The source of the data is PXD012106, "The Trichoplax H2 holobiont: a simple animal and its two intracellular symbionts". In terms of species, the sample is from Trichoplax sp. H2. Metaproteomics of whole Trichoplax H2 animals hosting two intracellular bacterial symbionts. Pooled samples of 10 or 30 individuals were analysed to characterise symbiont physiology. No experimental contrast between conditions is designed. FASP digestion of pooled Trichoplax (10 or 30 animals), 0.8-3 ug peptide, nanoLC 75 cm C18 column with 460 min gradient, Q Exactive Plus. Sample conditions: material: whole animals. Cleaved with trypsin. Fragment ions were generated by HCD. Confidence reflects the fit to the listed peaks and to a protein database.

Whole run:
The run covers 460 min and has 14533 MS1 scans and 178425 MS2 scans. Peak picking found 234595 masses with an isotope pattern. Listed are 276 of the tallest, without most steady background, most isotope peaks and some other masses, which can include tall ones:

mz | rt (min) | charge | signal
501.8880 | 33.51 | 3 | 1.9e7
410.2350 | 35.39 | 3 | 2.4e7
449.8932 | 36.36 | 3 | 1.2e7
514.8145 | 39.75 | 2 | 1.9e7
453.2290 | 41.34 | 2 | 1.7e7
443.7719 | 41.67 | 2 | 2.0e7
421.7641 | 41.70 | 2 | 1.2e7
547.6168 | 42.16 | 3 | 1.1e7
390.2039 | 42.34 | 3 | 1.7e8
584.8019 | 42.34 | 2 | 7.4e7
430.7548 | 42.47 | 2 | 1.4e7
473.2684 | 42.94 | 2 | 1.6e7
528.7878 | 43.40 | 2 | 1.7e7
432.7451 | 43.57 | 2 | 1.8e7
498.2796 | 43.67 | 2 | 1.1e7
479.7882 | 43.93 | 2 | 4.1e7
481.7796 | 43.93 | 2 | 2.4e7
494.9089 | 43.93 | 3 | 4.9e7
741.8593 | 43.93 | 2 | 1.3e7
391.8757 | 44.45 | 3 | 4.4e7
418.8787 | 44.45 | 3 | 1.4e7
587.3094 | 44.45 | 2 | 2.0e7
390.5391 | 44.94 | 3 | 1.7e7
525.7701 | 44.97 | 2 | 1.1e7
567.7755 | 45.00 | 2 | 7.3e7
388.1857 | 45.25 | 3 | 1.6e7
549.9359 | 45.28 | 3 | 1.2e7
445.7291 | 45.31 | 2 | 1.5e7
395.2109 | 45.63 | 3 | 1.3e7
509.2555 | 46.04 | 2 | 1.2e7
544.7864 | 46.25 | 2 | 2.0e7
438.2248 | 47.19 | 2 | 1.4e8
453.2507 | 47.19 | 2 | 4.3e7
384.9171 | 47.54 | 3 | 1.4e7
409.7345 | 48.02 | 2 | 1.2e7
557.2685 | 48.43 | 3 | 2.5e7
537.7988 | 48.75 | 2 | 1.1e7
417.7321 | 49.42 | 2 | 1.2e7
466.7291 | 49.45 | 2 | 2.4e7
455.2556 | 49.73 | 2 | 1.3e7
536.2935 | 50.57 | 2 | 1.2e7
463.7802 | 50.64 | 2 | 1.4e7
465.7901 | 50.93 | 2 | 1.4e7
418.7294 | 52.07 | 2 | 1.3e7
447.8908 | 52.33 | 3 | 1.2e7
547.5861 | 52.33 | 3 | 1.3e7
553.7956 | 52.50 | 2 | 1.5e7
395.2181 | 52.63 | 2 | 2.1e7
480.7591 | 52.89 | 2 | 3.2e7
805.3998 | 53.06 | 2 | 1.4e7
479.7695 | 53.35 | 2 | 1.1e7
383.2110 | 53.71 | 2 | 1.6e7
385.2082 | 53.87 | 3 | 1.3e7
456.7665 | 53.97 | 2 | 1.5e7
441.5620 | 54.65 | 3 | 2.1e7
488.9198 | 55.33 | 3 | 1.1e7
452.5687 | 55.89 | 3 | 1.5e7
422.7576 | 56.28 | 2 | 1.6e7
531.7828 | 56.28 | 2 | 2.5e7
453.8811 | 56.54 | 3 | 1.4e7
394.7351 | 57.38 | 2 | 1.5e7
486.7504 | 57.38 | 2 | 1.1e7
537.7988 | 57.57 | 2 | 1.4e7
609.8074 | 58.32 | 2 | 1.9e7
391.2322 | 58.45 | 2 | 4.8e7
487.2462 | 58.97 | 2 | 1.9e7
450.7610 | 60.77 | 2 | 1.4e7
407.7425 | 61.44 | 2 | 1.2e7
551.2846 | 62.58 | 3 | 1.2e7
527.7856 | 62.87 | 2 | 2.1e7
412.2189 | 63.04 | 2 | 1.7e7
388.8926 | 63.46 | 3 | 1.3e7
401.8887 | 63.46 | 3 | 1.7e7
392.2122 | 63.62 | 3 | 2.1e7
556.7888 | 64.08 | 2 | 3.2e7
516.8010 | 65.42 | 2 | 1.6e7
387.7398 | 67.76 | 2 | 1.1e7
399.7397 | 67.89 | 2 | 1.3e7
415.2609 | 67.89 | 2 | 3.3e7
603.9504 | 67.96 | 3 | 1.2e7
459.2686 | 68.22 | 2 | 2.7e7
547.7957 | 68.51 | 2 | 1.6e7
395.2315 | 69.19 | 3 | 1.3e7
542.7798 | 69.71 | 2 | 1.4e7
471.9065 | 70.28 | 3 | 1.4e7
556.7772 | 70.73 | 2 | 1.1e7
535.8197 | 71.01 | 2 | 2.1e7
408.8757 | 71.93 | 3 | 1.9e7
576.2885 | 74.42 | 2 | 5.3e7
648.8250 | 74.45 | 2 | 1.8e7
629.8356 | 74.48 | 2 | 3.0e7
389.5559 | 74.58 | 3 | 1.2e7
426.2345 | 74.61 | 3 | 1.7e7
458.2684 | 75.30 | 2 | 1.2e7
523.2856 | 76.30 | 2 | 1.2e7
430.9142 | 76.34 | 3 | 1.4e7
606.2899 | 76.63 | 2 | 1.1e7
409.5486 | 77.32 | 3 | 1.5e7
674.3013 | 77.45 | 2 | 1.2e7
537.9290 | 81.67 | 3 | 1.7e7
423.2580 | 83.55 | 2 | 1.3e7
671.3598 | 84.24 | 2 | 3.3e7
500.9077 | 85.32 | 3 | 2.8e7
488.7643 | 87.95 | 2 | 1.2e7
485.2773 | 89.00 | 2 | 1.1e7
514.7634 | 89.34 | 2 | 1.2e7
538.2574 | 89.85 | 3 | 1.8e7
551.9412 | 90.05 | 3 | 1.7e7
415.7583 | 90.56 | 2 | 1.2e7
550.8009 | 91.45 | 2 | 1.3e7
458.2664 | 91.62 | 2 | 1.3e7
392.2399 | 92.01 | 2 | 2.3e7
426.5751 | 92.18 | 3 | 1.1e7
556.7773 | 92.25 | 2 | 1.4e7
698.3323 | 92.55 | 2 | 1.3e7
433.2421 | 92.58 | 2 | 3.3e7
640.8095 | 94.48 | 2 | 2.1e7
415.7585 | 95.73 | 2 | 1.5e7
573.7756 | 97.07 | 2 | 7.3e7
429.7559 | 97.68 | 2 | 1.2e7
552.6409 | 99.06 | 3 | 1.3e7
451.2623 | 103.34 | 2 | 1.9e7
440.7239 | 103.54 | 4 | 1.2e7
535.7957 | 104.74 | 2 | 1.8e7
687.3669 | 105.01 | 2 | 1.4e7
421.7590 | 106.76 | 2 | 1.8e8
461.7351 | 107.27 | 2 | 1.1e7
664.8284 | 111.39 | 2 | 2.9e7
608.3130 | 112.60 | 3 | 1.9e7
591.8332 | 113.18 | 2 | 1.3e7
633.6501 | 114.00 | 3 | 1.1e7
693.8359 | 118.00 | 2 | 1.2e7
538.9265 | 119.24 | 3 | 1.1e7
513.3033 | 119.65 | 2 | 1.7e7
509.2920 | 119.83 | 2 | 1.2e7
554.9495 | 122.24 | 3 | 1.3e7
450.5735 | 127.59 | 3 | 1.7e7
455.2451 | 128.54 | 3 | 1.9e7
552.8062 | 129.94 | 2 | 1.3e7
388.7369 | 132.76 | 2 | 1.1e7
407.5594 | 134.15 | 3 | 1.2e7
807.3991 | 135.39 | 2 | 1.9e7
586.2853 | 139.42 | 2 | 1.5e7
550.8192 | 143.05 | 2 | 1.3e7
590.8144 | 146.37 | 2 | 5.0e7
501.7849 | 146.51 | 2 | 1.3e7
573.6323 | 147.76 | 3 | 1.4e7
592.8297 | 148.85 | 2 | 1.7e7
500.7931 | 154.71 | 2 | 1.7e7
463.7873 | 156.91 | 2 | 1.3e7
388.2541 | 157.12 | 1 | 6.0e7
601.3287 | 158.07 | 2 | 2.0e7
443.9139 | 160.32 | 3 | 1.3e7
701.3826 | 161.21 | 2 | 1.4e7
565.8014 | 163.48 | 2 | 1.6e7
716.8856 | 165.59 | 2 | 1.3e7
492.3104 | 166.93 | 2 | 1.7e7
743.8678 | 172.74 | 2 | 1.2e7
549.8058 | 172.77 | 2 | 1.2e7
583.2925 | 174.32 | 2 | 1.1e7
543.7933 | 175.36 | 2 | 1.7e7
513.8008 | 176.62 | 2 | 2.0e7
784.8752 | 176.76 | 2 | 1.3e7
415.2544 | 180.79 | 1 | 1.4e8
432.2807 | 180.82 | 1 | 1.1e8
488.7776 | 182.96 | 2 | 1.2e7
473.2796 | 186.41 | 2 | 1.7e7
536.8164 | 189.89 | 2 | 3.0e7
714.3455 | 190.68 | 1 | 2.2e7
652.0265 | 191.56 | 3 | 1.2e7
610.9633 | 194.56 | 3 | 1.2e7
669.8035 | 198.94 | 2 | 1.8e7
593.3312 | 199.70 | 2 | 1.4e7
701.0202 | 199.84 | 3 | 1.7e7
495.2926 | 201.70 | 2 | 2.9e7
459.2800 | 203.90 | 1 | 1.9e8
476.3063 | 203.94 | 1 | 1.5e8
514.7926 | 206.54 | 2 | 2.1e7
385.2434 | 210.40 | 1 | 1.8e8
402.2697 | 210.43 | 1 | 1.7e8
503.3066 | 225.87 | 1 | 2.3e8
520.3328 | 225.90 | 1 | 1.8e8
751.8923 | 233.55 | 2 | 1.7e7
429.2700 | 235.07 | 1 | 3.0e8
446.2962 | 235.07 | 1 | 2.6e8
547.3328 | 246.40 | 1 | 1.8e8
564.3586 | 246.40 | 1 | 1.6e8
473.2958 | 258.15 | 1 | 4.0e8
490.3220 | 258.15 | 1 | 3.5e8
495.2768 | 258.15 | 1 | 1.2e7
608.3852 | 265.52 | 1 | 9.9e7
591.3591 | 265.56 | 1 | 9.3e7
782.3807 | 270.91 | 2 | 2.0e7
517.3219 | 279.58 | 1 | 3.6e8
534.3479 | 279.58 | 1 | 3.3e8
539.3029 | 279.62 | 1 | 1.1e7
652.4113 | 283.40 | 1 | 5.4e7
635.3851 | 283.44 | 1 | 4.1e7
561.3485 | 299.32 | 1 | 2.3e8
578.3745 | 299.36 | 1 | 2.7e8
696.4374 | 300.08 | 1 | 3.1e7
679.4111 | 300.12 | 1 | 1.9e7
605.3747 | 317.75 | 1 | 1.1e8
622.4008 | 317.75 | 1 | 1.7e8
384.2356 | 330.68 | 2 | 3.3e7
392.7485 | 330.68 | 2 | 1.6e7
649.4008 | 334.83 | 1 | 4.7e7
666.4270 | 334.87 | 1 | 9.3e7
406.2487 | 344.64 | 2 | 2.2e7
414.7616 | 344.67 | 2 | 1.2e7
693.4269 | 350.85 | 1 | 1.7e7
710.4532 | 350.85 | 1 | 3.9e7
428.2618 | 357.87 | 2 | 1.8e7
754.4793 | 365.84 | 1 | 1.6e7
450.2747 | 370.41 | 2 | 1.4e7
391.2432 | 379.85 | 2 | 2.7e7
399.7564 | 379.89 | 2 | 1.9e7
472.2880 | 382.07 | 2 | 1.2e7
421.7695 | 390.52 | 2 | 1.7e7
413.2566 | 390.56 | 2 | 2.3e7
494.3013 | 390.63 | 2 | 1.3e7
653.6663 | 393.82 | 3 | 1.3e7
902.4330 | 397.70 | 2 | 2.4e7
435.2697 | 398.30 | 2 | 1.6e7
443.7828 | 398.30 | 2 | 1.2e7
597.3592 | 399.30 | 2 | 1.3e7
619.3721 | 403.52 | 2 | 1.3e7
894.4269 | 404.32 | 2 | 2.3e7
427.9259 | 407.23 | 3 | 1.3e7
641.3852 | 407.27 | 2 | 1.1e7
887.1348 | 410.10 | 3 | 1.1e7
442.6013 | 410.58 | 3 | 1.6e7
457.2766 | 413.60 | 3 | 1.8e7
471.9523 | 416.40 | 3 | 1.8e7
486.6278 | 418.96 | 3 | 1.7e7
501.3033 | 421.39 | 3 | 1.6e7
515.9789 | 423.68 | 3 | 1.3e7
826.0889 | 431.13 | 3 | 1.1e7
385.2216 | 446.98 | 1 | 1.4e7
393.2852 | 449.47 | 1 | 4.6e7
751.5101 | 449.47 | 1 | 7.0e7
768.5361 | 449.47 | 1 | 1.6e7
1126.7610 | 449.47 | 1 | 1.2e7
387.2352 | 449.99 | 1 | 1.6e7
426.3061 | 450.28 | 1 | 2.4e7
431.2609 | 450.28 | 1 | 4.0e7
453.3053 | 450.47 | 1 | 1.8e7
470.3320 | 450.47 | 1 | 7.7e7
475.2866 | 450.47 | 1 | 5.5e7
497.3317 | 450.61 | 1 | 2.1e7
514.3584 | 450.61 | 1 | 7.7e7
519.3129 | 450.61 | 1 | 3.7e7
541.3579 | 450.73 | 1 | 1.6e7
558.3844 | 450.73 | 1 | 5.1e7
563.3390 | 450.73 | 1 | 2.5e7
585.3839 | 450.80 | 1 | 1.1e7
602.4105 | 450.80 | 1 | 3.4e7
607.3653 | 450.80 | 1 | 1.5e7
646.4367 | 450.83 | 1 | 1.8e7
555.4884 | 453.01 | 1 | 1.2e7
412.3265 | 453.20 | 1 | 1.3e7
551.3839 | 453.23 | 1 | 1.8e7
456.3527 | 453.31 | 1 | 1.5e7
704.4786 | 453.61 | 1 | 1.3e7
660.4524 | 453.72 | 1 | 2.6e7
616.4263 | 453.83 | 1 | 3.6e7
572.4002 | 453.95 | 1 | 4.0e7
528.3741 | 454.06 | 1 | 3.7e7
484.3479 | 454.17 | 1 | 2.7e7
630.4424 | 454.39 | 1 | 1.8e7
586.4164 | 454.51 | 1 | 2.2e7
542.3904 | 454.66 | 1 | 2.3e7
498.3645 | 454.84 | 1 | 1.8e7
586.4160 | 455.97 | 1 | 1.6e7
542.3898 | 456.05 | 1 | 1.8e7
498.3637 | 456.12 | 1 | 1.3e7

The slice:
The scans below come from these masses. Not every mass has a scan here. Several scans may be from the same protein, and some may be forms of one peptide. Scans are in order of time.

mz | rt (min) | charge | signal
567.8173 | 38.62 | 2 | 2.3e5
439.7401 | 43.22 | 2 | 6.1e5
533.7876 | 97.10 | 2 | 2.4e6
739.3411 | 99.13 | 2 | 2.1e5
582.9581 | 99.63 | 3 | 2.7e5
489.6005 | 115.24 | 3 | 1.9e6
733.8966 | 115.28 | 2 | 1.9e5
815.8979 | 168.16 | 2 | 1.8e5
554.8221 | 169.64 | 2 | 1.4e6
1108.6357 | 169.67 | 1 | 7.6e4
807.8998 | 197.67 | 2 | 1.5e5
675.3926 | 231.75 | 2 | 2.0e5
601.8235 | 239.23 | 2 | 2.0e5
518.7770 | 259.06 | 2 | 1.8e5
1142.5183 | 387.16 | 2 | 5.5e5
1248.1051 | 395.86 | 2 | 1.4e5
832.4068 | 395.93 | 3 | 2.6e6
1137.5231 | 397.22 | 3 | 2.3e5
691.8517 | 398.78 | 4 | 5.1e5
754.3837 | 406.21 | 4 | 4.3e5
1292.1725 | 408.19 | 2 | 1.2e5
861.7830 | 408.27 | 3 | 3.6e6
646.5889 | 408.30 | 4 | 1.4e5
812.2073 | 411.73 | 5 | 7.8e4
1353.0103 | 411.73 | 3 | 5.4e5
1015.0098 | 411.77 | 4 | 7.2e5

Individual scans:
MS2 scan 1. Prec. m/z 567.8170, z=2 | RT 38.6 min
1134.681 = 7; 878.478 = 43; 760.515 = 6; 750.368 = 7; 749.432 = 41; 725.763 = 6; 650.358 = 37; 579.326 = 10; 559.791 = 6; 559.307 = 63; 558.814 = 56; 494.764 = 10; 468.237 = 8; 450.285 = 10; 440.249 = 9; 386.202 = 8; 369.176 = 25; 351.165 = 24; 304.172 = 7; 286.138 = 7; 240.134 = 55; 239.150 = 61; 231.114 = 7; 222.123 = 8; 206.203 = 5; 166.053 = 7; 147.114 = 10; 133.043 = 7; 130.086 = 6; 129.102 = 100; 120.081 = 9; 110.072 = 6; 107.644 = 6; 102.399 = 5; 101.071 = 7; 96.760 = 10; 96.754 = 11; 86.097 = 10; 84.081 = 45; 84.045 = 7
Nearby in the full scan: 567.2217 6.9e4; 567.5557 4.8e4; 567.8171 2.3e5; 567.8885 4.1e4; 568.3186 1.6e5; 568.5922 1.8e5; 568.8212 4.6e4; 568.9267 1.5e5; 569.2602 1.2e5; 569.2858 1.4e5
Candidate sequences:
1. QKEVAEFRK, probability 99%
Protein: Citrate synthase (TRIADDRAFT_54073, B3RR13, Trichoplax adhaerens)
Marked peaks:
imm(E-H2O)	84.045
imm(K-NH3)	84.081
a1	101.071
imm(F)	120.081
y1-H2O	129.102
y1-NH3	130.086
y1	147.114
b2-H2O	239.150
b2-NH3	240.134
b3-NH3	369.176
b3	386.202
y3	450.285
b4-NH3	468.237
b8++	494.764
p-H2O++	558.814
p-NH3++	559.307
y4	579.326
y5	650.358
y6	749.432
y7	878.478

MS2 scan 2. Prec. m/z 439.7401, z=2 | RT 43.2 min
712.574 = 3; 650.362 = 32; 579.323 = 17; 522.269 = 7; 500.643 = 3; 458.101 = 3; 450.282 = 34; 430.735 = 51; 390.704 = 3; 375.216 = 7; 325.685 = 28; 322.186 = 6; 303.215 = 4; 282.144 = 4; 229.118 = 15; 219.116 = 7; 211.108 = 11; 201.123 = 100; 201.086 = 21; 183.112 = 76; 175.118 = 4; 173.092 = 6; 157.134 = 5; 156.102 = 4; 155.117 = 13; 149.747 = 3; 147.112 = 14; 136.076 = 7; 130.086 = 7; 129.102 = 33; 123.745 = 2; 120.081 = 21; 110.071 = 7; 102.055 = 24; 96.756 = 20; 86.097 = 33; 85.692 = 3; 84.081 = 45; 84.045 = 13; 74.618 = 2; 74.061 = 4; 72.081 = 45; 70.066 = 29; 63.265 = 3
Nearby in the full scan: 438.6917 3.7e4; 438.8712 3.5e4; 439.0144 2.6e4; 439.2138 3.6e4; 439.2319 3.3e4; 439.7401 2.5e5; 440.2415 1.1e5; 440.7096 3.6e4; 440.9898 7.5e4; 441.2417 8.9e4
Compared with scan 1, the neutral mass is about 256.15 Da lighter. Shared peaks include that scan's y1, y3, y4 and y5.
Candidate sequences:
1. EVAEFRK, probability 99%
Protein: Citrate synthase (TRIADDRAFT_54073, B3RR13, Trichoplax adhaerens)
Marked peaks:
imm(V)	72.081
imm(E-H2O)	84.045
imm(K-NH3)	84.081
a1	102.055
imm(F)	120.081
y1-H2O	129.102
y1-NH3	130.086
y1	147.112
internal AE-CO	173.092
internal AE	201.086
a2	201.123
b2-H2O	211.108
b2	229.118
b3-H2O	282.144
y2	303.215
y5++	325.685
y6++	375.216
p-H2O++	430.735
y3	450.282
y4	579.323
y5	650.362

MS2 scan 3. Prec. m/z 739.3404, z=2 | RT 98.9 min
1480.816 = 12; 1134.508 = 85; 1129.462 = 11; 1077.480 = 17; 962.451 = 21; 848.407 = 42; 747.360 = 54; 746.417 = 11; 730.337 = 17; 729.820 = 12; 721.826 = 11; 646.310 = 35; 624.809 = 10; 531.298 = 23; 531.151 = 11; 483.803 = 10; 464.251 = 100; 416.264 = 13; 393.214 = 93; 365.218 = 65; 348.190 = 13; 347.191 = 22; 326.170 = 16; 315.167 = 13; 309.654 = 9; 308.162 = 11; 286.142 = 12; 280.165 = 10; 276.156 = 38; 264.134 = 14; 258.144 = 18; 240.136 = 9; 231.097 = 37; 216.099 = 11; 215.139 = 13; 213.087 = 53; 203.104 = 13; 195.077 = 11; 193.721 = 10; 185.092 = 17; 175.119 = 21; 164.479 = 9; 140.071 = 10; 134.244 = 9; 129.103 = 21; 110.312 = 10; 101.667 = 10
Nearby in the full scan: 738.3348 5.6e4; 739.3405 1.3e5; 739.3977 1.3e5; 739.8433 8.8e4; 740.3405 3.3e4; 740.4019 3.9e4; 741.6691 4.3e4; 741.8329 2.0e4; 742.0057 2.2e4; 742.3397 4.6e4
Candidate sequences:
1. ETLGDNTTDDQLR, probability 99%
Protein: Citrate synthase (TRIADDRAFT_54073, B3RR13, Trichoplax adhaerens)
Marked peaks:
y1	175.119
a2	203.104
b2-H2O	213.087
internal TL	215.139
internal NT	216.099
b2	231.097
internal LGD	286.142
b3-H2O	326.170
y3	416.264
y5	646.310
p-H2O++	730.337
y6	747.360
y7	848.407
y8	962.451
y9	1077.480
y10	1134.508

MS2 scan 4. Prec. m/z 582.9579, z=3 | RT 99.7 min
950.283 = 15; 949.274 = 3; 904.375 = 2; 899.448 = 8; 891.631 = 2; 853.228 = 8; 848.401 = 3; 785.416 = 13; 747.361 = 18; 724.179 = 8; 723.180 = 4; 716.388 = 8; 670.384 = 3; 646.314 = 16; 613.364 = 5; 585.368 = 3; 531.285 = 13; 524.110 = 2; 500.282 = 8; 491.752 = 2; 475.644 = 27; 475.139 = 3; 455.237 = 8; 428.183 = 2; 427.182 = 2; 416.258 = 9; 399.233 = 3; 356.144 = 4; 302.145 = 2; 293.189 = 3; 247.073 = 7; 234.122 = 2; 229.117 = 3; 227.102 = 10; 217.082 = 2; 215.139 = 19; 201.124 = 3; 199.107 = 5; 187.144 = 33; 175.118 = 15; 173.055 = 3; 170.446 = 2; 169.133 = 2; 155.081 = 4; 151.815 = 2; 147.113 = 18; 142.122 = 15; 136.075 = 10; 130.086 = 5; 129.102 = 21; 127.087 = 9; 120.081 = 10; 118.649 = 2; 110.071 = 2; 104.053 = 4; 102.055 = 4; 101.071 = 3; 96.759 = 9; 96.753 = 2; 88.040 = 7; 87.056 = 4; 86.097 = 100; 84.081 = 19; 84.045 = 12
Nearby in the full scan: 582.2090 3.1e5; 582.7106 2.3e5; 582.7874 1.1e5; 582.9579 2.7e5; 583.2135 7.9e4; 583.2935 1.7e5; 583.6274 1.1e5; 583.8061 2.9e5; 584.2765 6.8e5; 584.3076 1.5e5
Relative to scan 3, this peptide measures about 269.19 Da heavier. Shared peaks include that scan's y1, y3, y5, y6 and y7. Shifted by that mass: that scan's b2 to 500.282 (b4 here).
Candidate sequences:
1. LRETLGDNTTDDQLR, probability 99%
Protein: Citrate synthase (TRIADDRAFT_54073, B3RR13, Trichoplax adhaerens)
Marked peaks:
imm(E-H2O)	84.045
imm(L/I)	86.097
imm(N)	87.056
imm(D)	88.040
imm(Q)	101.071
imm(E)	102.055
b2-NH3++	127.087
y1	175.118
b3	399.233
y3	416.258
b9-H2O++	491.752
b4	500.282
y4	531.285
a5	585.368
b5	613.364
y5	646.314
b6	670.384
y6	747.361
b7	785.416
y7	848.401
b8	899.448

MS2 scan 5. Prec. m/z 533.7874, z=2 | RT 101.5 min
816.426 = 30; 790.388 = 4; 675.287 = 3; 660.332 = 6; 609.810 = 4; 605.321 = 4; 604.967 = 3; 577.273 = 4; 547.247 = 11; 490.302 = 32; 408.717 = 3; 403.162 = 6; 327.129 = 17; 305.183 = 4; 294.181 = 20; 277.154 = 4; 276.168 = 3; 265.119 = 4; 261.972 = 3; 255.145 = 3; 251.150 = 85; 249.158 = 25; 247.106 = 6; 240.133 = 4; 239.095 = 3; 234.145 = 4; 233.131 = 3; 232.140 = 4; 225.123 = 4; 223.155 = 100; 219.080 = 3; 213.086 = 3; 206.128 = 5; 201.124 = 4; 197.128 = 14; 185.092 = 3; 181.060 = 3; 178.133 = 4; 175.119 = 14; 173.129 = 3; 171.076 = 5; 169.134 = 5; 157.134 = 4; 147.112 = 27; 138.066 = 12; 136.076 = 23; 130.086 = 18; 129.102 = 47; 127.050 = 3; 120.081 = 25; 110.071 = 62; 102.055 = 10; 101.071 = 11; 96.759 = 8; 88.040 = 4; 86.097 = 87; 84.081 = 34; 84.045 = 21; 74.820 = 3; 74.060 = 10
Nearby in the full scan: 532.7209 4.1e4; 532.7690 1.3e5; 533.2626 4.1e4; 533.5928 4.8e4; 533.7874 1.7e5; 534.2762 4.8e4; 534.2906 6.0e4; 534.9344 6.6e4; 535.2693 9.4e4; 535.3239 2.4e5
Candidate sequences:
1. HLPNDPVFK, probability 99%
Protein: Citrate synthase (TRIADDRAFT_54073, B3RR13, Trichoplax adhaerens)
Marked peaks:
imm(K-NH3)	84.081
imm(L/I)	86.097
imm(D)	88.040
imm(H)	110.071
imm(F)	120.081
y1-H2O	129.102
y1-NH3	130.086
y1	147.112
internal PV-CO	169.134
internal DP-CO	185.092
internal PV	197.128
internal DP	213.086
a2	223.155
b2	251.150
y2-H2O	276.168
y2-NH3	277.154
y2	294.181
internal PND	327.129
y7++	408.717
y4	490.302
b5	577.273
y5	605.321
y7	816.426

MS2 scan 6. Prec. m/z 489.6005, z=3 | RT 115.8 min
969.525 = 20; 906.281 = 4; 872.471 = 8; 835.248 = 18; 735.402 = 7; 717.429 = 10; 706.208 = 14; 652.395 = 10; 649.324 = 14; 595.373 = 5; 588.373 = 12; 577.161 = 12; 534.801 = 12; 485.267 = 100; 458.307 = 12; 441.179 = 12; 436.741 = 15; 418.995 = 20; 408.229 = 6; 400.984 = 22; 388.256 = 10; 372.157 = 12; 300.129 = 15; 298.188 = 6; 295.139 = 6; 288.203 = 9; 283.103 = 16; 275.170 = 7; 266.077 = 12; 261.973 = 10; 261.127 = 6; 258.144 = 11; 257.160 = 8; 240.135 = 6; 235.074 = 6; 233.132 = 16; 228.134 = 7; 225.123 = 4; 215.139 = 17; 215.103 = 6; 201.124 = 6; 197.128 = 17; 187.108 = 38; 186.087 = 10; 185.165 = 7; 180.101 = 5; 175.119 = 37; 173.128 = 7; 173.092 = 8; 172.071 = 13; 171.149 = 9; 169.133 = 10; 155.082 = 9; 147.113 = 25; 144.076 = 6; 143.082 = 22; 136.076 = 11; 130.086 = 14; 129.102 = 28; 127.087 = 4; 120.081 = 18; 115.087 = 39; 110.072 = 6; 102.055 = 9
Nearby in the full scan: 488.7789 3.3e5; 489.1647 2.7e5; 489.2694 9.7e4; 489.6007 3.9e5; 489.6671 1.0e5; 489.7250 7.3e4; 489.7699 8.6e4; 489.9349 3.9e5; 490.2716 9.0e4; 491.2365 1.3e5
Candidate sequences:
1. NGQVVPGYGHAVLR, probability 99%
Protein: Citrate synthase (TRIADDRAFT_54073, B3RR13, Trichoplax adhaerens)
Marked peaks:
imm(H)	110.072
imm(Y)	136.076
a2	144.076
b2	172.071
y1	175.119
b3-NH3	283.103
y2	288.203
y5++	298.188
b3	300.129
y7++	408.229
y8++	436.741
y4	458.307
y9++	485.267
y10++	534.801
y5	595.373
y6	652.395
y8	872.471
y9	969.525

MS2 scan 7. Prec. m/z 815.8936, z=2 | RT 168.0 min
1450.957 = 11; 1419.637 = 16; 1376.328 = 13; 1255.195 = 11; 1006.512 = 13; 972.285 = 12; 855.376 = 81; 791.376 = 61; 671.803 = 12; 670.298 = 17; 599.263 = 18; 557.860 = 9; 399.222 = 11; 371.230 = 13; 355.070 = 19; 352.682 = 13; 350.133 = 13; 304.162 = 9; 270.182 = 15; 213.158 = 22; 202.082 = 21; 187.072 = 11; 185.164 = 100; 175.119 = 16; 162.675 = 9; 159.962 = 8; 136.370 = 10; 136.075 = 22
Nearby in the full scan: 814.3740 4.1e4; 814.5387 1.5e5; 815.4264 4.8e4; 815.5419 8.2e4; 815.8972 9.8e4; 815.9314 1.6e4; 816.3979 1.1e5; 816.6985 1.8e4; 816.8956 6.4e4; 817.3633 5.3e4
Candidate sequences:
1. VIGEYTIGQAYGGM(+15.99)R, probability 90%
Protein: Citrate synthase (TRIADDRAFT_54073, B3RR13, Trichoplax adhaerens)
Marked peaks:
imm(Y)	136.075
y1	175.119
a2	185.164
internal GE	187.072
b2	213.158
b3	270.182
internal GEY	350.133
a4	371.230
b4	399.222
y5	599.263
y6	670.298
y8-CH4SO	791.376
y8	855.376

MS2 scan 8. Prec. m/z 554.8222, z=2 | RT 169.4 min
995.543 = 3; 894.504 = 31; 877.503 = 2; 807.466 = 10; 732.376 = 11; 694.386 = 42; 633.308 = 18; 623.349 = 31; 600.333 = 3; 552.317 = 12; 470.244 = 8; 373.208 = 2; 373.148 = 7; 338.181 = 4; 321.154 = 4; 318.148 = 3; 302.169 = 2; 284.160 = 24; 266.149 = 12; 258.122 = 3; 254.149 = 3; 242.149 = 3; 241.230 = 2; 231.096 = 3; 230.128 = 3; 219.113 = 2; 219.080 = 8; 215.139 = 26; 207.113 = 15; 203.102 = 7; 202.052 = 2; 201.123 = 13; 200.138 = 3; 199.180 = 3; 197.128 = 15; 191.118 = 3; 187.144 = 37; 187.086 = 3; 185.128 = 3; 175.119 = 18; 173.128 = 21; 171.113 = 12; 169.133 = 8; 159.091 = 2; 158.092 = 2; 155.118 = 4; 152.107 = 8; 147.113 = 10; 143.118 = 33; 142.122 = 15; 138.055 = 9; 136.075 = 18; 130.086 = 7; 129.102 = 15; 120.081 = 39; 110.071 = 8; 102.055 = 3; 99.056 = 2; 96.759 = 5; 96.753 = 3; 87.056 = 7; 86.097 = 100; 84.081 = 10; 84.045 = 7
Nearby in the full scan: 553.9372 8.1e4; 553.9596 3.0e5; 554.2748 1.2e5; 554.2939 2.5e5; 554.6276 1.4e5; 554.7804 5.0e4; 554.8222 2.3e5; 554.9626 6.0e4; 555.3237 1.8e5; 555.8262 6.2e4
Candidate sequences:
1. LTSLAATIYR, probability 99%
Protein: Citrate synthase (TRIADDRAFT_54073, B3RR13, Trichoplax adhaerens)
Marked peaks:
imm(L/I)	86.097
imm(Y)	136.075
y1-NH3	158.092
internal SL-CO	173.128
y1	175.119
internal LA	185.128
a2	187.144
b2-H2O	197.128
internal SL	201.123
b2	215.139
b3-H2O	284.160
b3	302.169
y2-NH3	321.154
y2	338.181
internal TSLA	373.208
y4	552.317
y5	623.349
y6	694.386
y7	807.466
y8	894.504
y9	995.543

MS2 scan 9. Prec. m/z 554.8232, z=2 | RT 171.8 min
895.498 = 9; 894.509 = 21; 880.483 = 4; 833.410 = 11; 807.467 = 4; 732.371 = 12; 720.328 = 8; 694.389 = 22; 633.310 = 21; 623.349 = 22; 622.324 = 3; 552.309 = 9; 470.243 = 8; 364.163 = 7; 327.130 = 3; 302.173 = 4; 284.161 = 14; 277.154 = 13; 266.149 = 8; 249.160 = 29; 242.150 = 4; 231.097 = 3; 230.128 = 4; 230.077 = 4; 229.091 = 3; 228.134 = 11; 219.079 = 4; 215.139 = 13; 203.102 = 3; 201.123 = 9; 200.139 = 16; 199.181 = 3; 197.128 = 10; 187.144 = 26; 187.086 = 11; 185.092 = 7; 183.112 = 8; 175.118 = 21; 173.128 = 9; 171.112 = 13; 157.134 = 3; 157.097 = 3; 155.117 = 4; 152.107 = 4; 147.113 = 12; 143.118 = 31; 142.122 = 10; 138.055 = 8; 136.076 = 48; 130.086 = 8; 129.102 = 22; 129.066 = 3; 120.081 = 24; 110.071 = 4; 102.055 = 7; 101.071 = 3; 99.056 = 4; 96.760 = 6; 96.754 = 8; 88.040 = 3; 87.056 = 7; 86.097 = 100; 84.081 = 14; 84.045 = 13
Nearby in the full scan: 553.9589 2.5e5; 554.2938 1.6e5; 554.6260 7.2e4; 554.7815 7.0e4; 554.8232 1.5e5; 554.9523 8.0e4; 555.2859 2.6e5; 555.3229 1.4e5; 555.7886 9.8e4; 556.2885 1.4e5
The same precursor as scan 8, but 2 min later. The peaks in common include scan 8's b2, b3, y1, y4, y5, y6, y7 and y8.
Candidate sequences:
1. LTSLAATIYR, probability 99%
Protein: Citrate synthase (TRIADDRAFT_54073, B3RR13, Trichoplax adhaerens)
Marked peaks:
imm(L/I)	86.097
imm(Y)	136.076
internal SL-CO	173.128
y1	175.118
internal SL-H2O	183.112
a2	187.144
b2-H2O	197.128
internal SL	201.123
b2	215.139
internal IY-CO	249.160
internal IY	277.154
b3-H2O	284.161
b3	302.173
y4	552.309
y5	623.349
y6	694.389
y7	807.467
y8	894.509

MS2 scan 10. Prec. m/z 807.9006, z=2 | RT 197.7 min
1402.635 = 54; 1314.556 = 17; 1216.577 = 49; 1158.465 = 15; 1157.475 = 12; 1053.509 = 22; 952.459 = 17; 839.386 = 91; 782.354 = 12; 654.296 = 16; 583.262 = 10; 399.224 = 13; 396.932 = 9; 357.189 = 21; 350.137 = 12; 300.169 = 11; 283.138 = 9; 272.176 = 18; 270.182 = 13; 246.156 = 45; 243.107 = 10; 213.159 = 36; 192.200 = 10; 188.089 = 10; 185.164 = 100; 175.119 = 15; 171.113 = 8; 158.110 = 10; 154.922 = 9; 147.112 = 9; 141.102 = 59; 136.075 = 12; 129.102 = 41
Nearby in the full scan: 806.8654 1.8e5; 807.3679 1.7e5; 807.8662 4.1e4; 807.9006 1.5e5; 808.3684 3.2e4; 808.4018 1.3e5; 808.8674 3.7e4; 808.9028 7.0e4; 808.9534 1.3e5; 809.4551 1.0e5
Against scan 7, this peptide measures about 15.99 Da lighter. The peaks in common include scan 7's b2, b3, b4 and y1. Moved by the same mass: scan 7's y6 to 654.296, y8 to 839.386.
Candidate sequences:
1. VIGEYTIGQAYGGMR, probability 99%
Protein: Citrate synthase (TRIADDRAFT_54073, B3RR13, Trichoplax adhaerens)
Marked peaks:
imm(Y)	136.075
internal IG	171.113
y1	175.119
a2	185.164
b2	213.159
b3	270.182
b4	399.224
y5	583.262
y6	654.296
y7	782.354
y8	839.386
y9	952.459
y10	1053.509
y11	1216.577
y13	1402.635

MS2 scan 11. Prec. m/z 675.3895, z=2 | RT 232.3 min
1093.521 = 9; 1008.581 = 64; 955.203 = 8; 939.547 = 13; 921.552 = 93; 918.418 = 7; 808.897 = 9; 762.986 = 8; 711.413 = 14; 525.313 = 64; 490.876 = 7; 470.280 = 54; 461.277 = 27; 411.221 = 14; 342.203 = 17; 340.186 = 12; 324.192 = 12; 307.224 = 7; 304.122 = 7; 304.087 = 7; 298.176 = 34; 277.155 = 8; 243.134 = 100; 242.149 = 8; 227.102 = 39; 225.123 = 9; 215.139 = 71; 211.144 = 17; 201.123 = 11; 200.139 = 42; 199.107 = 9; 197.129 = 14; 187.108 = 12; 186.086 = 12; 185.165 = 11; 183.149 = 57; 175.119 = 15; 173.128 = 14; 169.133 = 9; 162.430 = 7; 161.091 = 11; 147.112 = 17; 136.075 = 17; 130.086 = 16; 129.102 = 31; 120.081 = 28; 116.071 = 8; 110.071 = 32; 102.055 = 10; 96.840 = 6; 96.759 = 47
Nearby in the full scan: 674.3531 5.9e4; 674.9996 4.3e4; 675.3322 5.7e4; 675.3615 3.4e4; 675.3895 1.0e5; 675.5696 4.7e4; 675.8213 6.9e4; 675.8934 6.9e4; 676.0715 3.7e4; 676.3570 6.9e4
Candidate sequences:
1. ELVSPISVPGPVR, probability 90%
Protein: Nucleoporin SEH1 (TRIADDRAFT_55614, B3RVD5, Trichoplax adhaerens)
Marked peaks:
a1	102.055
internal VP-CO	169.133
internal IS-CO	173.128
y1	175.119
internal PI-CO	183.149
internal VS	187.108
internal VP	197.129
internal IS	201.123
internal PI	211.144
a2	215.139
b2-H2O	225.123
b2	243.134
internal SPI	298.176
b3-H2O	324.192
b3	342.203
b4-H2O	411.221
y9++	461.277
y5	525.313
y7	711.413
y9	921.552
y10	1008.581

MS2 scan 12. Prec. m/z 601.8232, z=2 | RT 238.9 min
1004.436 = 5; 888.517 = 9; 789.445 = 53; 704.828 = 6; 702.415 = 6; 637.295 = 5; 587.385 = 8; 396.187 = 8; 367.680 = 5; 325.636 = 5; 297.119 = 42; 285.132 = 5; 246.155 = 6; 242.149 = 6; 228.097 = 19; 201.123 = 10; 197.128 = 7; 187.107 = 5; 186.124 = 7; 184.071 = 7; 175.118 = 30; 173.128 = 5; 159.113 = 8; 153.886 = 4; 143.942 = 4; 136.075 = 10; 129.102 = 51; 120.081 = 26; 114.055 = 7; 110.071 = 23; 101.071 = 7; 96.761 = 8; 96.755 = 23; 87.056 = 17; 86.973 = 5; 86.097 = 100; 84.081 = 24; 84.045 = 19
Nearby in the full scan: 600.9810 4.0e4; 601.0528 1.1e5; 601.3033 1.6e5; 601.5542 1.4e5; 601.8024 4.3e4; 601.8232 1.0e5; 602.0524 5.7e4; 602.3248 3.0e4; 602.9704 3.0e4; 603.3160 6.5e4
Candidate sequences:
1. (+42.01)-ANSVSDLSIVR, probability 99%
Protein: Nucleoporin SEH1 (TRIADDRAFT_55614, B3RVD5, Trichoplax adhaerens)
Marked peaks:
imm(L/I)	86.097
imm(N)	87.056
b1	114.055
internal SV-CO	159.113
internal LS-CO	173.128
y1	175.118
internal SV	187.107
internal LS	201.123
b2	228.097
b3-H2O	297.119
b4-H2O	396.187
y5	587.385
y6	702.415
y7	789.445
y8	888.517

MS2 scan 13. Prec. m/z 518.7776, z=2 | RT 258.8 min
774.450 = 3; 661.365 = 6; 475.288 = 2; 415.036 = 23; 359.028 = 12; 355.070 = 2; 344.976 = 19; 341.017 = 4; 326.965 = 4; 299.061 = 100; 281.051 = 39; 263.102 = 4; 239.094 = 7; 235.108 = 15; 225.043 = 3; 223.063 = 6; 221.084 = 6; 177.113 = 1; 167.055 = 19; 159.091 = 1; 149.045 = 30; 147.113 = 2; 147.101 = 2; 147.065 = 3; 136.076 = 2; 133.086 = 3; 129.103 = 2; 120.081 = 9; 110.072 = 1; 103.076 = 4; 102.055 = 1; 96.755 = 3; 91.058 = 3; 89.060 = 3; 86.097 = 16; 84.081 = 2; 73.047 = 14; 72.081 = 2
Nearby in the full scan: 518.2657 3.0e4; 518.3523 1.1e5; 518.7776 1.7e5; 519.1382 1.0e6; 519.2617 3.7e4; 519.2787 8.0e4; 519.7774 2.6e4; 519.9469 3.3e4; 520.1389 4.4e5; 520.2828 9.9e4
Candidate sequences:
1. DFIWNTLK, probability 99%
Protein: Citrate synthase (TRIADDRAFT_54073, B3RR13, Trichoplax adhaerens)
Marked peaks:
imm(K-NH3)	84.081
imm(L/I)	86.097
imm(F)	120.081
y1-H2O	129.103
y1	147.113
imm(W)	159.091
a2	235.108
b2	263.102
y4	475.288
y5	661.365
y6	774.450

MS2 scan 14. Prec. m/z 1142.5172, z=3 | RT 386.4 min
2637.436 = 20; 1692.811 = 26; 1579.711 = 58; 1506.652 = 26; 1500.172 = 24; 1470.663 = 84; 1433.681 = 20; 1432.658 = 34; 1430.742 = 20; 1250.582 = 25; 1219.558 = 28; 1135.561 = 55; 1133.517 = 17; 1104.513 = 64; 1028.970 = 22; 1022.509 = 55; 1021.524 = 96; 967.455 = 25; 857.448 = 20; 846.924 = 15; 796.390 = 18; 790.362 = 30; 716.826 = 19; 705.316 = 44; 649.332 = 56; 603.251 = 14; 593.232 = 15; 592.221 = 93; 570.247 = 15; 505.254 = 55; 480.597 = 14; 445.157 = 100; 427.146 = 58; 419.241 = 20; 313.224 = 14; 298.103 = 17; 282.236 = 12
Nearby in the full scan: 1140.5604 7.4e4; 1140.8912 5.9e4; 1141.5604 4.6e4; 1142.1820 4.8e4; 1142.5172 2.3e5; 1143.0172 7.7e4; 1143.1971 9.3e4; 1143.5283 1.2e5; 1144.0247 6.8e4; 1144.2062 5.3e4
Candidate sequences:
1. VGAIDADKDWSSNFTSM(+15.99)LGYDNPQFTELMR as its M+1 isotope, probability 35%
2. VGAIDADKDWSSN(+0.98)FTSM(+15.99)LGYDNPQFTELMR, probability 25%
Either deamidation, or the instrument picked a heavier isotope.
Protein: Citrate synthase (TRIADDRAFT_54073, B3RR13, Trichoplax adhaerens), if the peptide is right
Marked peaks, taking the likeliest candidate:
y3	419.241
y5	649.332
y6	796.390
y8	1021.524
y9	1135.561
y10	1250.582
y12	1470.663

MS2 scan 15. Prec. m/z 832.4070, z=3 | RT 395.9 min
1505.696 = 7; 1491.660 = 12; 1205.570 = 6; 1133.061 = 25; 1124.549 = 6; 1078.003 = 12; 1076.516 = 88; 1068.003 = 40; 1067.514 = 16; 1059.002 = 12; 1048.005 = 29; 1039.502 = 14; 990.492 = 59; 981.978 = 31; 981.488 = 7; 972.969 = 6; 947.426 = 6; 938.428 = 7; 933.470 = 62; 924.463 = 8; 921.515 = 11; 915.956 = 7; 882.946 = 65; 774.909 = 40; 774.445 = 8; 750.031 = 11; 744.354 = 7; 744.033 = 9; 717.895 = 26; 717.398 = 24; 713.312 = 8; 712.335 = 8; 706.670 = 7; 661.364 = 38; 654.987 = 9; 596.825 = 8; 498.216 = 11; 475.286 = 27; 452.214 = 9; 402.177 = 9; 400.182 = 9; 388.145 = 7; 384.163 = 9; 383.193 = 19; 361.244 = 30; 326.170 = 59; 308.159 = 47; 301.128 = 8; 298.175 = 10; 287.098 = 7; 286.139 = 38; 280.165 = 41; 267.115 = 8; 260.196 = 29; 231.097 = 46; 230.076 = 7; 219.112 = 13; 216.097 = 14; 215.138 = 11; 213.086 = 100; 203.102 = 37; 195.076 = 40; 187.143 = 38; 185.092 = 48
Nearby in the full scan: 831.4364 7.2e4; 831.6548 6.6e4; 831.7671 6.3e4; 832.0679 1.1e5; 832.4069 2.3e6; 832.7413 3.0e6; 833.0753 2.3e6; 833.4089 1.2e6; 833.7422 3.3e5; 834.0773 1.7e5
Against scan 13, the neutral mass is about 1458.66 Da heavier. Recurring here: that scan's y4, y5 and y6.
Candidate sequences:
1. ETLGDNTTDDQLRDFIWNTLK, probability 99%
Protein: Citrate synthase (TRIADDRAFT_54073, B3RR13, Trichoplax adhaerens)
Marked peaks:
internal TL-CO	187.143
a2	203.102
b2-H2O	213.086
internal TL	215.138
internal NT	216.097
internal DN	230.076
b2	231.097
y2	260.196
internal LGD	286.139
internal GDN	287.098
internal WN	301.128
b3-H2O	326.170
y3	361.244
b4-H2O	383.193
internal WNT-H2O	384.163
internal GDNT	388.145
internal LGDN	400.182
internal WNT	402.177
y4	475.286
b5-H2O	498.216
y9++	596.825
y5	661.364
b7-H2O	713.312
y11++	717.398
y11++ isotope	717.895
y6	774.445
y12++	774.909
y14++	882.946
y7	921.515
y15-H2O++	924.463
y15++	933.470
y16-H2O++	981.488
y16-NH3++	981.978
y16++	990.492
y17++	1048.005
y18-H2O++	1067.514
y18++	1076.516
y19-NH3++	1124.549
y19++	1133.061

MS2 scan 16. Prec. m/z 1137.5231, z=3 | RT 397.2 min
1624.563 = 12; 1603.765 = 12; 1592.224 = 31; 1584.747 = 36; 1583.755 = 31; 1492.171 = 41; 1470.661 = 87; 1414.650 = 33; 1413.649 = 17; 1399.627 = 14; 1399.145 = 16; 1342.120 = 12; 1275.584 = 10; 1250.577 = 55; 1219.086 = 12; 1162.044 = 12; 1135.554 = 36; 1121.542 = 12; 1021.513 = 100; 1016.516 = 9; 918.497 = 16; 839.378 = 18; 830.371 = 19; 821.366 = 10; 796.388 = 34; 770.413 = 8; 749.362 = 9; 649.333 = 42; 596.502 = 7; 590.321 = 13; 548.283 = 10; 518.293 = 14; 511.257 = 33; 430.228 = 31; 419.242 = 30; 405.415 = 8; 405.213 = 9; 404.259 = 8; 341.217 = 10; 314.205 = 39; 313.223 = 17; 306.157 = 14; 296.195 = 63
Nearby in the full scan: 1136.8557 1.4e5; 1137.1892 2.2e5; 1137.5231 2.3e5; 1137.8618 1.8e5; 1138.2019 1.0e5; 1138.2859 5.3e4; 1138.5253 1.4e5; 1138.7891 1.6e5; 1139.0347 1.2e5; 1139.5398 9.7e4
Candidate sequences:
1. VGAIDADKDWSSNFTSMLGYDNPQFTELMR as its M+2 isotope, probability 85%
Protein: Citrate synthase (TRIADDRAFT_54073, B3RR13, Trichoplax adhaerens)
Marked peaks:
y2	306.157
a4	313.223
b4	341.217
y3	419.242
y8++	511.257
y4	548.283
y5	649.333
b8	770.413
y6	796.388
b16-NH3++	839.378
y8	1021.513
y9	1135.554
y10	1250.577
y11	1413.649
y11 isotope	1414.650
y12	1470.661
y13	1583.755
y13 isotope	1584.747

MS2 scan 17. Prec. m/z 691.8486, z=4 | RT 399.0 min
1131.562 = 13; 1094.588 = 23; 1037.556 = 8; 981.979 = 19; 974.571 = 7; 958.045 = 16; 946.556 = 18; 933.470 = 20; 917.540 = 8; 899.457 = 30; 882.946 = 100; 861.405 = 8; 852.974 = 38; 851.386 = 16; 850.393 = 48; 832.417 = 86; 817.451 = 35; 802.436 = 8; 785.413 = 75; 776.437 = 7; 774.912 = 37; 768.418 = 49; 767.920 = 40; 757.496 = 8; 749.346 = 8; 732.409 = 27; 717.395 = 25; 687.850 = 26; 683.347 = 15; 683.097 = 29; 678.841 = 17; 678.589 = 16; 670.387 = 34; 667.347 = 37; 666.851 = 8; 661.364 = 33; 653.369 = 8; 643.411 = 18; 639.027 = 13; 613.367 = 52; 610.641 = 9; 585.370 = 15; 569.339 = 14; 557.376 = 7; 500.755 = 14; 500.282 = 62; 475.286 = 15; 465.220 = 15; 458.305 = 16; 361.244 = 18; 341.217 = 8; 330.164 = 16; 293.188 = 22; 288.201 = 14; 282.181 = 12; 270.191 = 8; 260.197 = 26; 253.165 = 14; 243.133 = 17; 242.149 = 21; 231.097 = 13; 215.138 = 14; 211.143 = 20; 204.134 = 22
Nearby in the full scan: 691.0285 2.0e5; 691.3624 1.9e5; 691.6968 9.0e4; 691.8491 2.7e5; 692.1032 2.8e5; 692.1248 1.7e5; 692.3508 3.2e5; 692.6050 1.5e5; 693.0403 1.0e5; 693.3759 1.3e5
Against scan 15, the neutral mass is about 269.17 Da heavier. The peaks in common include that scan's y2, y3, y4, y5, y11++, y12++, y14++ and y15++.
Candidate sequences:
1. LRETLGDNTTDDQLRDFIWNTLK, probability 90%
Protein: Citrate synthase (TRIADDRAFT_54073, B3RR13, Trichoplax adhaerens)
Marked peaks:
internal TL	215.138
internal ET	231.097
internal QL	242.149
b2-NH3	253.165
y2	260.197
b2	270.191
y3	361.244
y4	475.286
b4	500.282
b9++	500.755
a5	585.370
b5	613.367
y10++	653.369
y5	661.364
b6	670.387
y11++	717.395
y12++	774.912
b7	785.413
y13++	832.417
y14++	882.946
b8	899.457
y15++	933.470
y16-NH3++	981.979

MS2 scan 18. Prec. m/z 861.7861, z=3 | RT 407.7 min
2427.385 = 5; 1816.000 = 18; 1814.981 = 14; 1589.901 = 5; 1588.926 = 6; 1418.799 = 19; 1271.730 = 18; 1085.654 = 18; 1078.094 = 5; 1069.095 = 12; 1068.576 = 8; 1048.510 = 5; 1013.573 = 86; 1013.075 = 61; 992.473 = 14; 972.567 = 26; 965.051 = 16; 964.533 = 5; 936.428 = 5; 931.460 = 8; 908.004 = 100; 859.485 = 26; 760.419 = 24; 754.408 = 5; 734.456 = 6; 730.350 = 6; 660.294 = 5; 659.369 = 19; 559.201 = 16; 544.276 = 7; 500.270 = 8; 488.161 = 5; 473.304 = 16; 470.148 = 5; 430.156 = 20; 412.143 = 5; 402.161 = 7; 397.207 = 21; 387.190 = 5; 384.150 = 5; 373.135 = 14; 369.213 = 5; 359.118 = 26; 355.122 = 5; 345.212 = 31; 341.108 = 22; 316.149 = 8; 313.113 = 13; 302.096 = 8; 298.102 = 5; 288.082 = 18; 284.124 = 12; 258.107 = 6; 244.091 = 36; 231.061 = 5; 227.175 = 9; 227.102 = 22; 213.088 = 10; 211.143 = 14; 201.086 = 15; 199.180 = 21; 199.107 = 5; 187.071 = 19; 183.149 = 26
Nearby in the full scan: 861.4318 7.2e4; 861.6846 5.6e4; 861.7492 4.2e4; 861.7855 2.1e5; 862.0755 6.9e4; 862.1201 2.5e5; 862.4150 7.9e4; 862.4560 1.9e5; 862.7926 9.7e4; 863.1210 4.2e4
Candidate sequences:
1. ADDGAEPLPEGLFWLLVTGEKPTK, probability 99%
Protein: Citrate synthase (TRIADDRAFT_54073, B3RR13, Trichoplax adhaerens)
Marked peaks:
internal PL-CO	183.149
b2	187.071
internal PT	199.107
internal LL-CO	199.180
internal AE	201.086
internal PL	211.143
internal EP	227.102
internal LL	227.175
internal DD	231.061
internal DGA	244.091
internal GAE	258.107
internal PEG	284.124
internal DDG	288.082
b3	302.096
b4-H2O	341.108
y3	345.212
b4	359.118
internal DGAE	373.135
internal LPEG	397.207
a5	402.161
b5-H2O	412.143
b5	430.156
y4	473.304
internal PEGLF	544.276
b6	559.201
y6	659.369
internal PEGLFW	730.350
y7	760.419
y8	859.485
y16++	908.004
y9	972.567
y18++	1013.075
y18++ isotope	1013.573
y19-H2O++	1068.576
y10	1085.654
y11	1271.730
y12	1418.799
y16	1814.981

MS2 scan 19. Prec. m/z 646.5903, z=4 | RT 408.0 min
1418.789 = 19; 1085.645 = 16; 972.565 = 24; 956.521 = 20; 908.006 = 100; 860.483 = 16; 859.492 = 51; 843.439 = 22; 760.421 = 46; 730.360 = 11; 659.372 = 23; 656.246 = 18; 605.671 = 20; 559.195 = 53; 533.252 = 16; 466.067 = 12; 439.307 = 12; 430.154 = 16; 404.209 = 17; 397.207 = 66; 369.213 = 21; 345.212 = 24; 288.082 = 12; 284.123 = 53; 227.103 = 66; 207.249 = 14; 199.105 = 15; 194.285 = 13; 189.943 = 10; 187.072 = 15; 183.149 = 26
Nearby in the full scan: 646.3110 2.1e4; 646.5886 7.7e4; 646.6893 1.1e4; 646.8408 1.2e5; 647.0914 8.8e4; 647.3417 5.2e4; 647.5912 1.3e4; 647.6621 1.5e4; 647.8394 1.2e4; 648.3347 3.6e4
Same neutral mass as scan 18, at another charge and at about the same time. Recurring here: that scan's y3, y6, y7, y8, y9, y10, y12 and y16++.
Candidate sequences:
1. ADDGAEPLPEGLFWLLVTGEKPTK, probability 99%
Protein: Citrate synthase (TRIADDRAFT_54073, B3RR13, Trichoplax adhaerens)
Marked peaks:
b2	187.072
internal PT	199.105
internal EP	227.103
internal PEG	284.123
internal DDG	288.082
y3	345.212
internal LPEG	397.207
b5	430.154
b6	559.195
y16+++	605.671
b7	656.246
y6	659.372
y7	760.421
y8	859.492
y16++	908.006
y9	972.565
y10	1085.645
y12	1418.789

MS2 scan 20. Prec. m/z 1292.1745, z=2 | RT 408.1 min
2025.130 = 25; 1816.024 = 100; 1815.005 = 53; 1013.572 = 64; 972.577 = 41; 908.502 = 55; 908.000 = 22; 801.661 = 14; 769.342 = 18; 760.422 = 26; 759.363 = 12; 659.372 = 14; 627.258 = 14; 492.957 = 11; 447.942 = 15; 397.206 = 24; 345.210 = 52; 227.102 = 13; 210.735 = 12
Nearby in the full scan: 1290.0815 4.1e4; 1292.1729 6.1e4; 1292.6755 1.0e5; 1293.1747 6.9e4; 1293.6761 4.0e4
Same neutral mass as scan 18, at another charge and at about the same time. Recurring here: that scan's y3, y6, y7, y9, y16 and y16++.
Candidate sequences:
1. ADDGAEPLPEGLFWLLVTGEKPTK, probability 90%
Protein: Citrate synthase (TRIADDRAFT_54073, B3RR13, Trichoplax adhaerens)
Marked peaks:
internal EP	227.102
y3	345.210
internal LPEG	397.206
y6	659.372
y7	760.422
b8	769.342
y16++	908.000
y9	972.577
y16	1815.005
y18	2025.130

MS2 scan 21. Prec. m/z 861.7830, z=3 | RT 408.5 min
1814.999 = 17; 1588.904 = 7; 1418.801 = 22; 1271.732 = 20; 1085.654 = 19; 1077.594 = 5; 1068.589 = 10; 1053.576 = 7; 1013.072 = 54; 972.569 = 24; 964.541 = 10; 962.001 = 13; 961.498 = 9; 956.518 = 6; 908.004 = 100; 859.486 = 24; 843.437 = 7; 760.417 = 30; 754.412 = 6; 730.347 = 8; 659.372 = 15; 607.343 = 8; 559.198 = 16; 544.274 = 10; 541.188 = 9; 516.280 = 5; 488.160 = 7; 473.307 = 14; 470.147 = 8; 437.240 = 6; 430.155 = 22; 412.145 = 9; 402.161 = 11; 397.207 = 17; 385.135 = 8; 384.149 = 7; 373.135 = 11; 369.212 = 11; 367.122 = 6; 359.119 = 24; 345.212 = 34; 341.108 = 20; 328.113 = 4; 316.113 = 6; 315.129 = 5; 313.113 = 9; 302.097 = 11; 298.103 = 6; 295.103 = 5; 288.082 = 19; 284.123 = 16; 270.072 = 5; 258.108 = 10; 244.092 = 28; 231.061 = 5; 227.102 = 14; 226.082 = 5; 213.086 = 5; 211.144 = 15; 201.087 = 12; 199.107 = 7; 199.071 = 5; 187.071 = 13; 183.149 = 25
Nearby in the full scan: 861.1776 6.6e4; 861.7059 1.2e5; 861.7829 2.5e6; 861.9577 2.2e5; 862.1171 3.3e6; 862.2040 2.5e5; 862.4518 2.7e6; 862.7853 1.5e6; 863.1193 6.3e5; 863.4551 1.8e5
Same neutral mass as scan 19, at another charge and at about the same time. The peaks in common include that scan's y3, y6, y7, y8, y9, y10, y12 and y16++.
Candidate sequences:
1. ADDGAEPLPEGLFWLLVTGEKPTK, probability 99%
Protein: Citrate synthase (TRIADDRAFT_54073, B3RR13, Trichoplax adhaerens)
Marked peaks:
internal PL-CO	183.149
b2	187.071
internal PT	199.107
internal AE	201.087
internal PL	211.144
internal EP	227.102
internal DD	231.061
internal DGA	244.092
internal GAE	258.108
internal PEG	284.123
internal DDG	288.082
b3	302.097
b4-H2O	341.108
y3	345.212
b4	359.119
internal DGAE	373.135
internal LPEG	397.207
a5	402.161
b5-H2O	412.145
b5	430.155
internal EPLP	437.240
y4	473.307
b6-H2O	541.188
internal PEGLF	544.274
b6	559.198
internal PLPEGL	607.343
y6	659.372
y7	760.417
y8	859.486
y16++	908.004
y17++	964.541
y9	972.569
y18++	1013.072
y19-H2O++	1068.589
y19++	1077.594
y10	1085.654
y11	1271.732
y12	1418.801
y14	1588.904
y16	1814.999

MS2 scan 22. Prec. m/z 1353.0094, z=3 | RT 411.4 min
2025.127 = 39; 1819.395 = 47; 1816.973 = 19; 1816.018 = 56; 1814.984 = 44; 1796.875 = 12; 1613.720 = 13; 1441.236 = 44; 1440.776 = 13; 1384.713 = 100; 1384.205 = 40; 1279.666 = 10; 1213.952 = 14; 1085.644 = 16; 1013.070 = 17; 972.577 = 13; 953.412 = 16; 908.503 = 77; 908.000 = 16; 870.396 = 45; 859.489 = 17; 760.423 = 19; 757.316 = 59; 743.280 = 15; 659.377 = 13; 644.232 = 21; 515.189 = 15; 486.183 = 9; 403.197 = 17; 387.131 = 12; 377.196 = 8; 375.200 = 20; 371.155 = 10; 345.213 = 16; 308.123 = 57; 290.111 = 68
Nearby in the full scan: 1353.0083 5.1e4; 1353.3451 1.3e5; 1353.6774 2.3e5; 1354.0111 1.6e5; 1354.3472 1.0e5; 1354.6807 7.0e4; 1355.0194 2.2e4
Against scan 18, this peptide measures about 1473.67 Da heavier. The peaks in common include that scan's y6, y7, y8, y9, y10, y16, y16++ and y18++.
Candidate sequences:
1. GYSIPEC(+57.02)QEILPSADDGAEPLPEGLFWLLVTGEKPTK, probability 90%
Protein: Citrate synthase (TRIADDRAFT_54073, B3RR13, Trichoplax adhaerens)
Marked peaks:
b3-H2O	290.111
b3	308.123
y3	345.213
internal PSAD	371.155
internal PEC(+57.02)	387.131
b4-H2O	403.197
internal PSADD	486.183
internal PEC(+57.02)Q	515.189
internal PEC(+57.02)QE	644.232
y6	659.377
internal PEC(+57.02)QEI	757.316
y7	760.423
y8	859.489
y16++	908.000
y9	972.577
y18++	1013.070
y10	1085.644
y26++	1384.205
y26++ isotope	1384.713
y27++	1440.776
y16	1814.984
y18	2025.127

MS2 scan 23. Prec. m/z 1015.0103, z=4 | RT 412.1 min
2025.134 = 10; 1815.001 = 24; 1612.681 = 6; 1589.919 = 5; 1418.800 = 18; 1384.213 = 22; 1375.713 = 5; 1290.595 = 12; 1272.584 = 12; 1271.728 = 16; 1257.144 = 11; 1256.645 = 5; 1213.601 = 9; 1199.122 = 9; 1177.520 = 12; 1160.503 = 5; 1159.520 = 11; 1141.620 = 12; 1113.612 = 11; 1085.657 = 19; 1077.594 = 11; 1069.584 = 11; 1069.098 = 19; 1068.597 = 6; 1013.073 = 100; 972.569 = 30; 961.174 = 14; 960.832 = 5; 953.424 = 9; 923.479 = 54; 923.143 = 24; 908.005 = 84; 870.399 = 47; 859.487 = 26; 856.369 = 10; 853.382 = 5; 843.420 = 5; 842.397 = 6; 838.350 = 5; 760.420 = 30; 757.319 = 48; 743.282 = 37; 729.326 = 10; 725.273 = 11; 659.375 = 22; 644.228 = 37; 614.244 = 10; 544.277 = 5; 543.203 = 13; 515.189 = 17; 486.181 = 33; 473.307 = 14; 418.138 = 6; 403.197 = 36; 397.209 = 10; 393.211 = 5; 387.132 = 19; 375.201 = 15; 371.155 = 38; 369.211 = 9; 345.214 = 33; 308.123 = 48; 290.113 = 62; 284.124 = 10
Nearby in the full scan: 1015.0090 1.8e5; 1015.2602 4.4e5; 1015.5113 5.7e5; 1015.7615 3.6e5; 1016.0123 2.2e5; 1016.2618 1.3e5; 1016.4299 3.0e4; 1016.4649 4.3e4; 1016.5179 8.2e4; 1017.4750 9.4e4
The same neutral mass as scan 22, at another charge. Shared peaks include that scan's y8, y9, y10, y16, y16++, y18, y18++ and y26++.
Candidate sequences:
1. GYSIPEC(+57.02)QEILPSADDGAEPLPEGLFWLLVTGEKPTK, probability 99%
Protein: Citrate synthase (TRIADDRAFT_54073, B3RR13, Trichoplax adhaerens)
Marked peaks:
internal PEG	284.124
b3-H2O	290.113
b3	308.123
y3	345.214
internal LPSA	369.211
internal PSAD	371.155
internal PEC(+57.02)	387.132
internal LPEG	397.209
b4-H2O	403.197
internal EC(+57.02)Q	418.138
y4	473.307
internal PSADD	486.181
internal PEC(+57.02)Q	515.189
internal PSADDG	543.203
internal PEGLF	544.277
y6	659.375
internal PEC(+57.02)QEI	757.319
y7	760.420
y8	859.487
y16++	908.005
y26+++	923.143
y26+++ isotope	923.479
y27+++	960.832
y27+++ isotope	961.174
y9	972.569
y18++	1013.073
y19-H2O++	1068.597
y19++	1077.594
y10	1085.657
y21++	1141.620
b10-H2O	1159.520
b10-NH3	1160.503
b10	1177.520
y22++	1199.122
y23++	1256.645
y23++ isotope	1257.144
y11	1271.728
b11-H2O	1272.584
b11	1290.595
y26-NH3++	1375.713
y26++	1384.213
y12	1418.800
y16	1815.001
y18	2025.134

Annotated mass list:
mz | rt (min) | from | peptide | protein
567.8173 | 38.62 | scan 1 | QKEVAEFRK | Citrate synthase (B3RR13)
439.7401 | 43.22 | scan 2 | EVAEFRK | Citrate synthase (B3RR13)
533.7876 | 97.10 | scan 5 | HLPNDPVFK | Citrate synthase (B3RR13)
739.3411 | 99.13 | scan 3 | ETLGDNTTDDQLR | Citrate synthase (B3RR13)
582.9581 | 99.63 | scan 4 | LRETLGDNTTDDQLR | Citrate synthase (B3RR13)
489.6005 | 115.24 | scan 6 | NGQVVPGYGHAVLR | Citrate synthase (B3RR13)
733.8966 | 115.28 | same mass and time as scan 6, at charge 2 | NGQVVPGYGHAVLR | Citrate synthase (B3RR13)
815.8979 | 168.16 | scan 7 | VIGEYTIGQAYGGM(+15.99)R | Citrate synthase (B3RR13)
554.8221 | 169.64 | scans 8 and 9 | LTSLAATIYR | Citrate synthase (B3RR13)
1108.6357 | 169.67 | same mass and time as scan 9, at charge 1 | LTSLAATIYR | Citrate synthase (B3RR13)
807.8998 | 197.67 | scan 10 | VIGEYTIGQAYGGMR | Citrate synthase (B3RR13)
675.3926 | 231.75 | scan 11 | ELVSPISVPGPVR | Nucleoporin SEH1 (B3RVD5)
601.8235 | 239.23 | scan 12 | (+42.01)-ANSVSDLSIVR | Nucleoporin SEH1 (B3RVD5)
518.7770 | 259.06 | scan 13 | DFIWNTLK | Citrate synthase (B3RR13)
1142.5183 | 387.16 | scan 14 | VGAIDADKDWSSNFTSM(+15.99)LGYDNPQFTELMR as its M+1 isotope (only a guess) | Citrate synthase (B3RR13), if the peptide is right
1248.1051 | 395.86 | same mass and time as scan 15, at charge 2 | ETLGDNTTDDQLRDFIWNTLK | Citrate synthase (B3RR13)
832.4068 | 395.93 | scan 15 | ETLGDNTTDDQLRDFIWNTLK | Citrate synthase (B3RR13)
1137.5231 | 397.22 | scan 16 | VGAIDADKDWSSNFTSMLGYDNPQFTELMR as its M+2 isotope | Citrate synthase (B3RR13)
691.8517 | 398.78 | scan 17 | LRETLGDNTTDDQLRDFIWNTLK | Citrate synthase (B3RR13)
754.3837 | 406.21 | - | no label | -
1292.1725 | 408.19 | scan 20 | ADDGAEPLPEGLFWLLVTGEKPTK | Citrate synthase (B3RR13)
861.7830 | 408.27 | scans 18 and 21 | ADDGAEPLPEGLFWLLVTGEKPTK | Citrate synthase (B3RR13)
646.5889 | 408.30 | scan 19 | ADDGAEPLPEGLFWLLVTGEKPTK | Citrate synthase (B3RR13)
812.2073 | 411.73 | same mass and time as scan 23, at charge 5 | GYSIPEC(+57.02)QEILPSADDGAEPLPEGLFWLLVTGEKPTK | Citrate synthase (B3RR13)
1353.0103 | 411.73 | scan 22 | GYSIPEC(+57.02)QEILPSADDGAEPLPEGLFWLLVTGEKPTK | Citrate synthase (B3RR13)
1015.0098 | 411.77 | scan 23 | GYSIPEC(+57.02)QEILPSADDGAEPLPEGLFWLLVTGEKPTK | Citrate synthase (B3RR13)

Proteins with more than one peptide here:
- Scans 1, 2, 3, 4, 5, 6, 7, 8, 9, 10, 13, 15, 16, 17, 18, 19, 20, 21, 22 and 23: 14 peptides of Citrate synthase (TRIADDRAFT_54073, B3RR13, Trichoplax adhaerens). These scans cover residues 63-71, 77-91, 113-149, 227-236, 244-273, 332-368 and 384-392 of its 481 residues. Scan 14 may belong here too.
- Scans 11 and 12: 2 peptides of Nucleoporin SEH1 (TRIADDRAFT_55614, B3RVD5, Trichoplax adhaerens). These scans cover residues 2-12 and 215-227 of its 350 residues.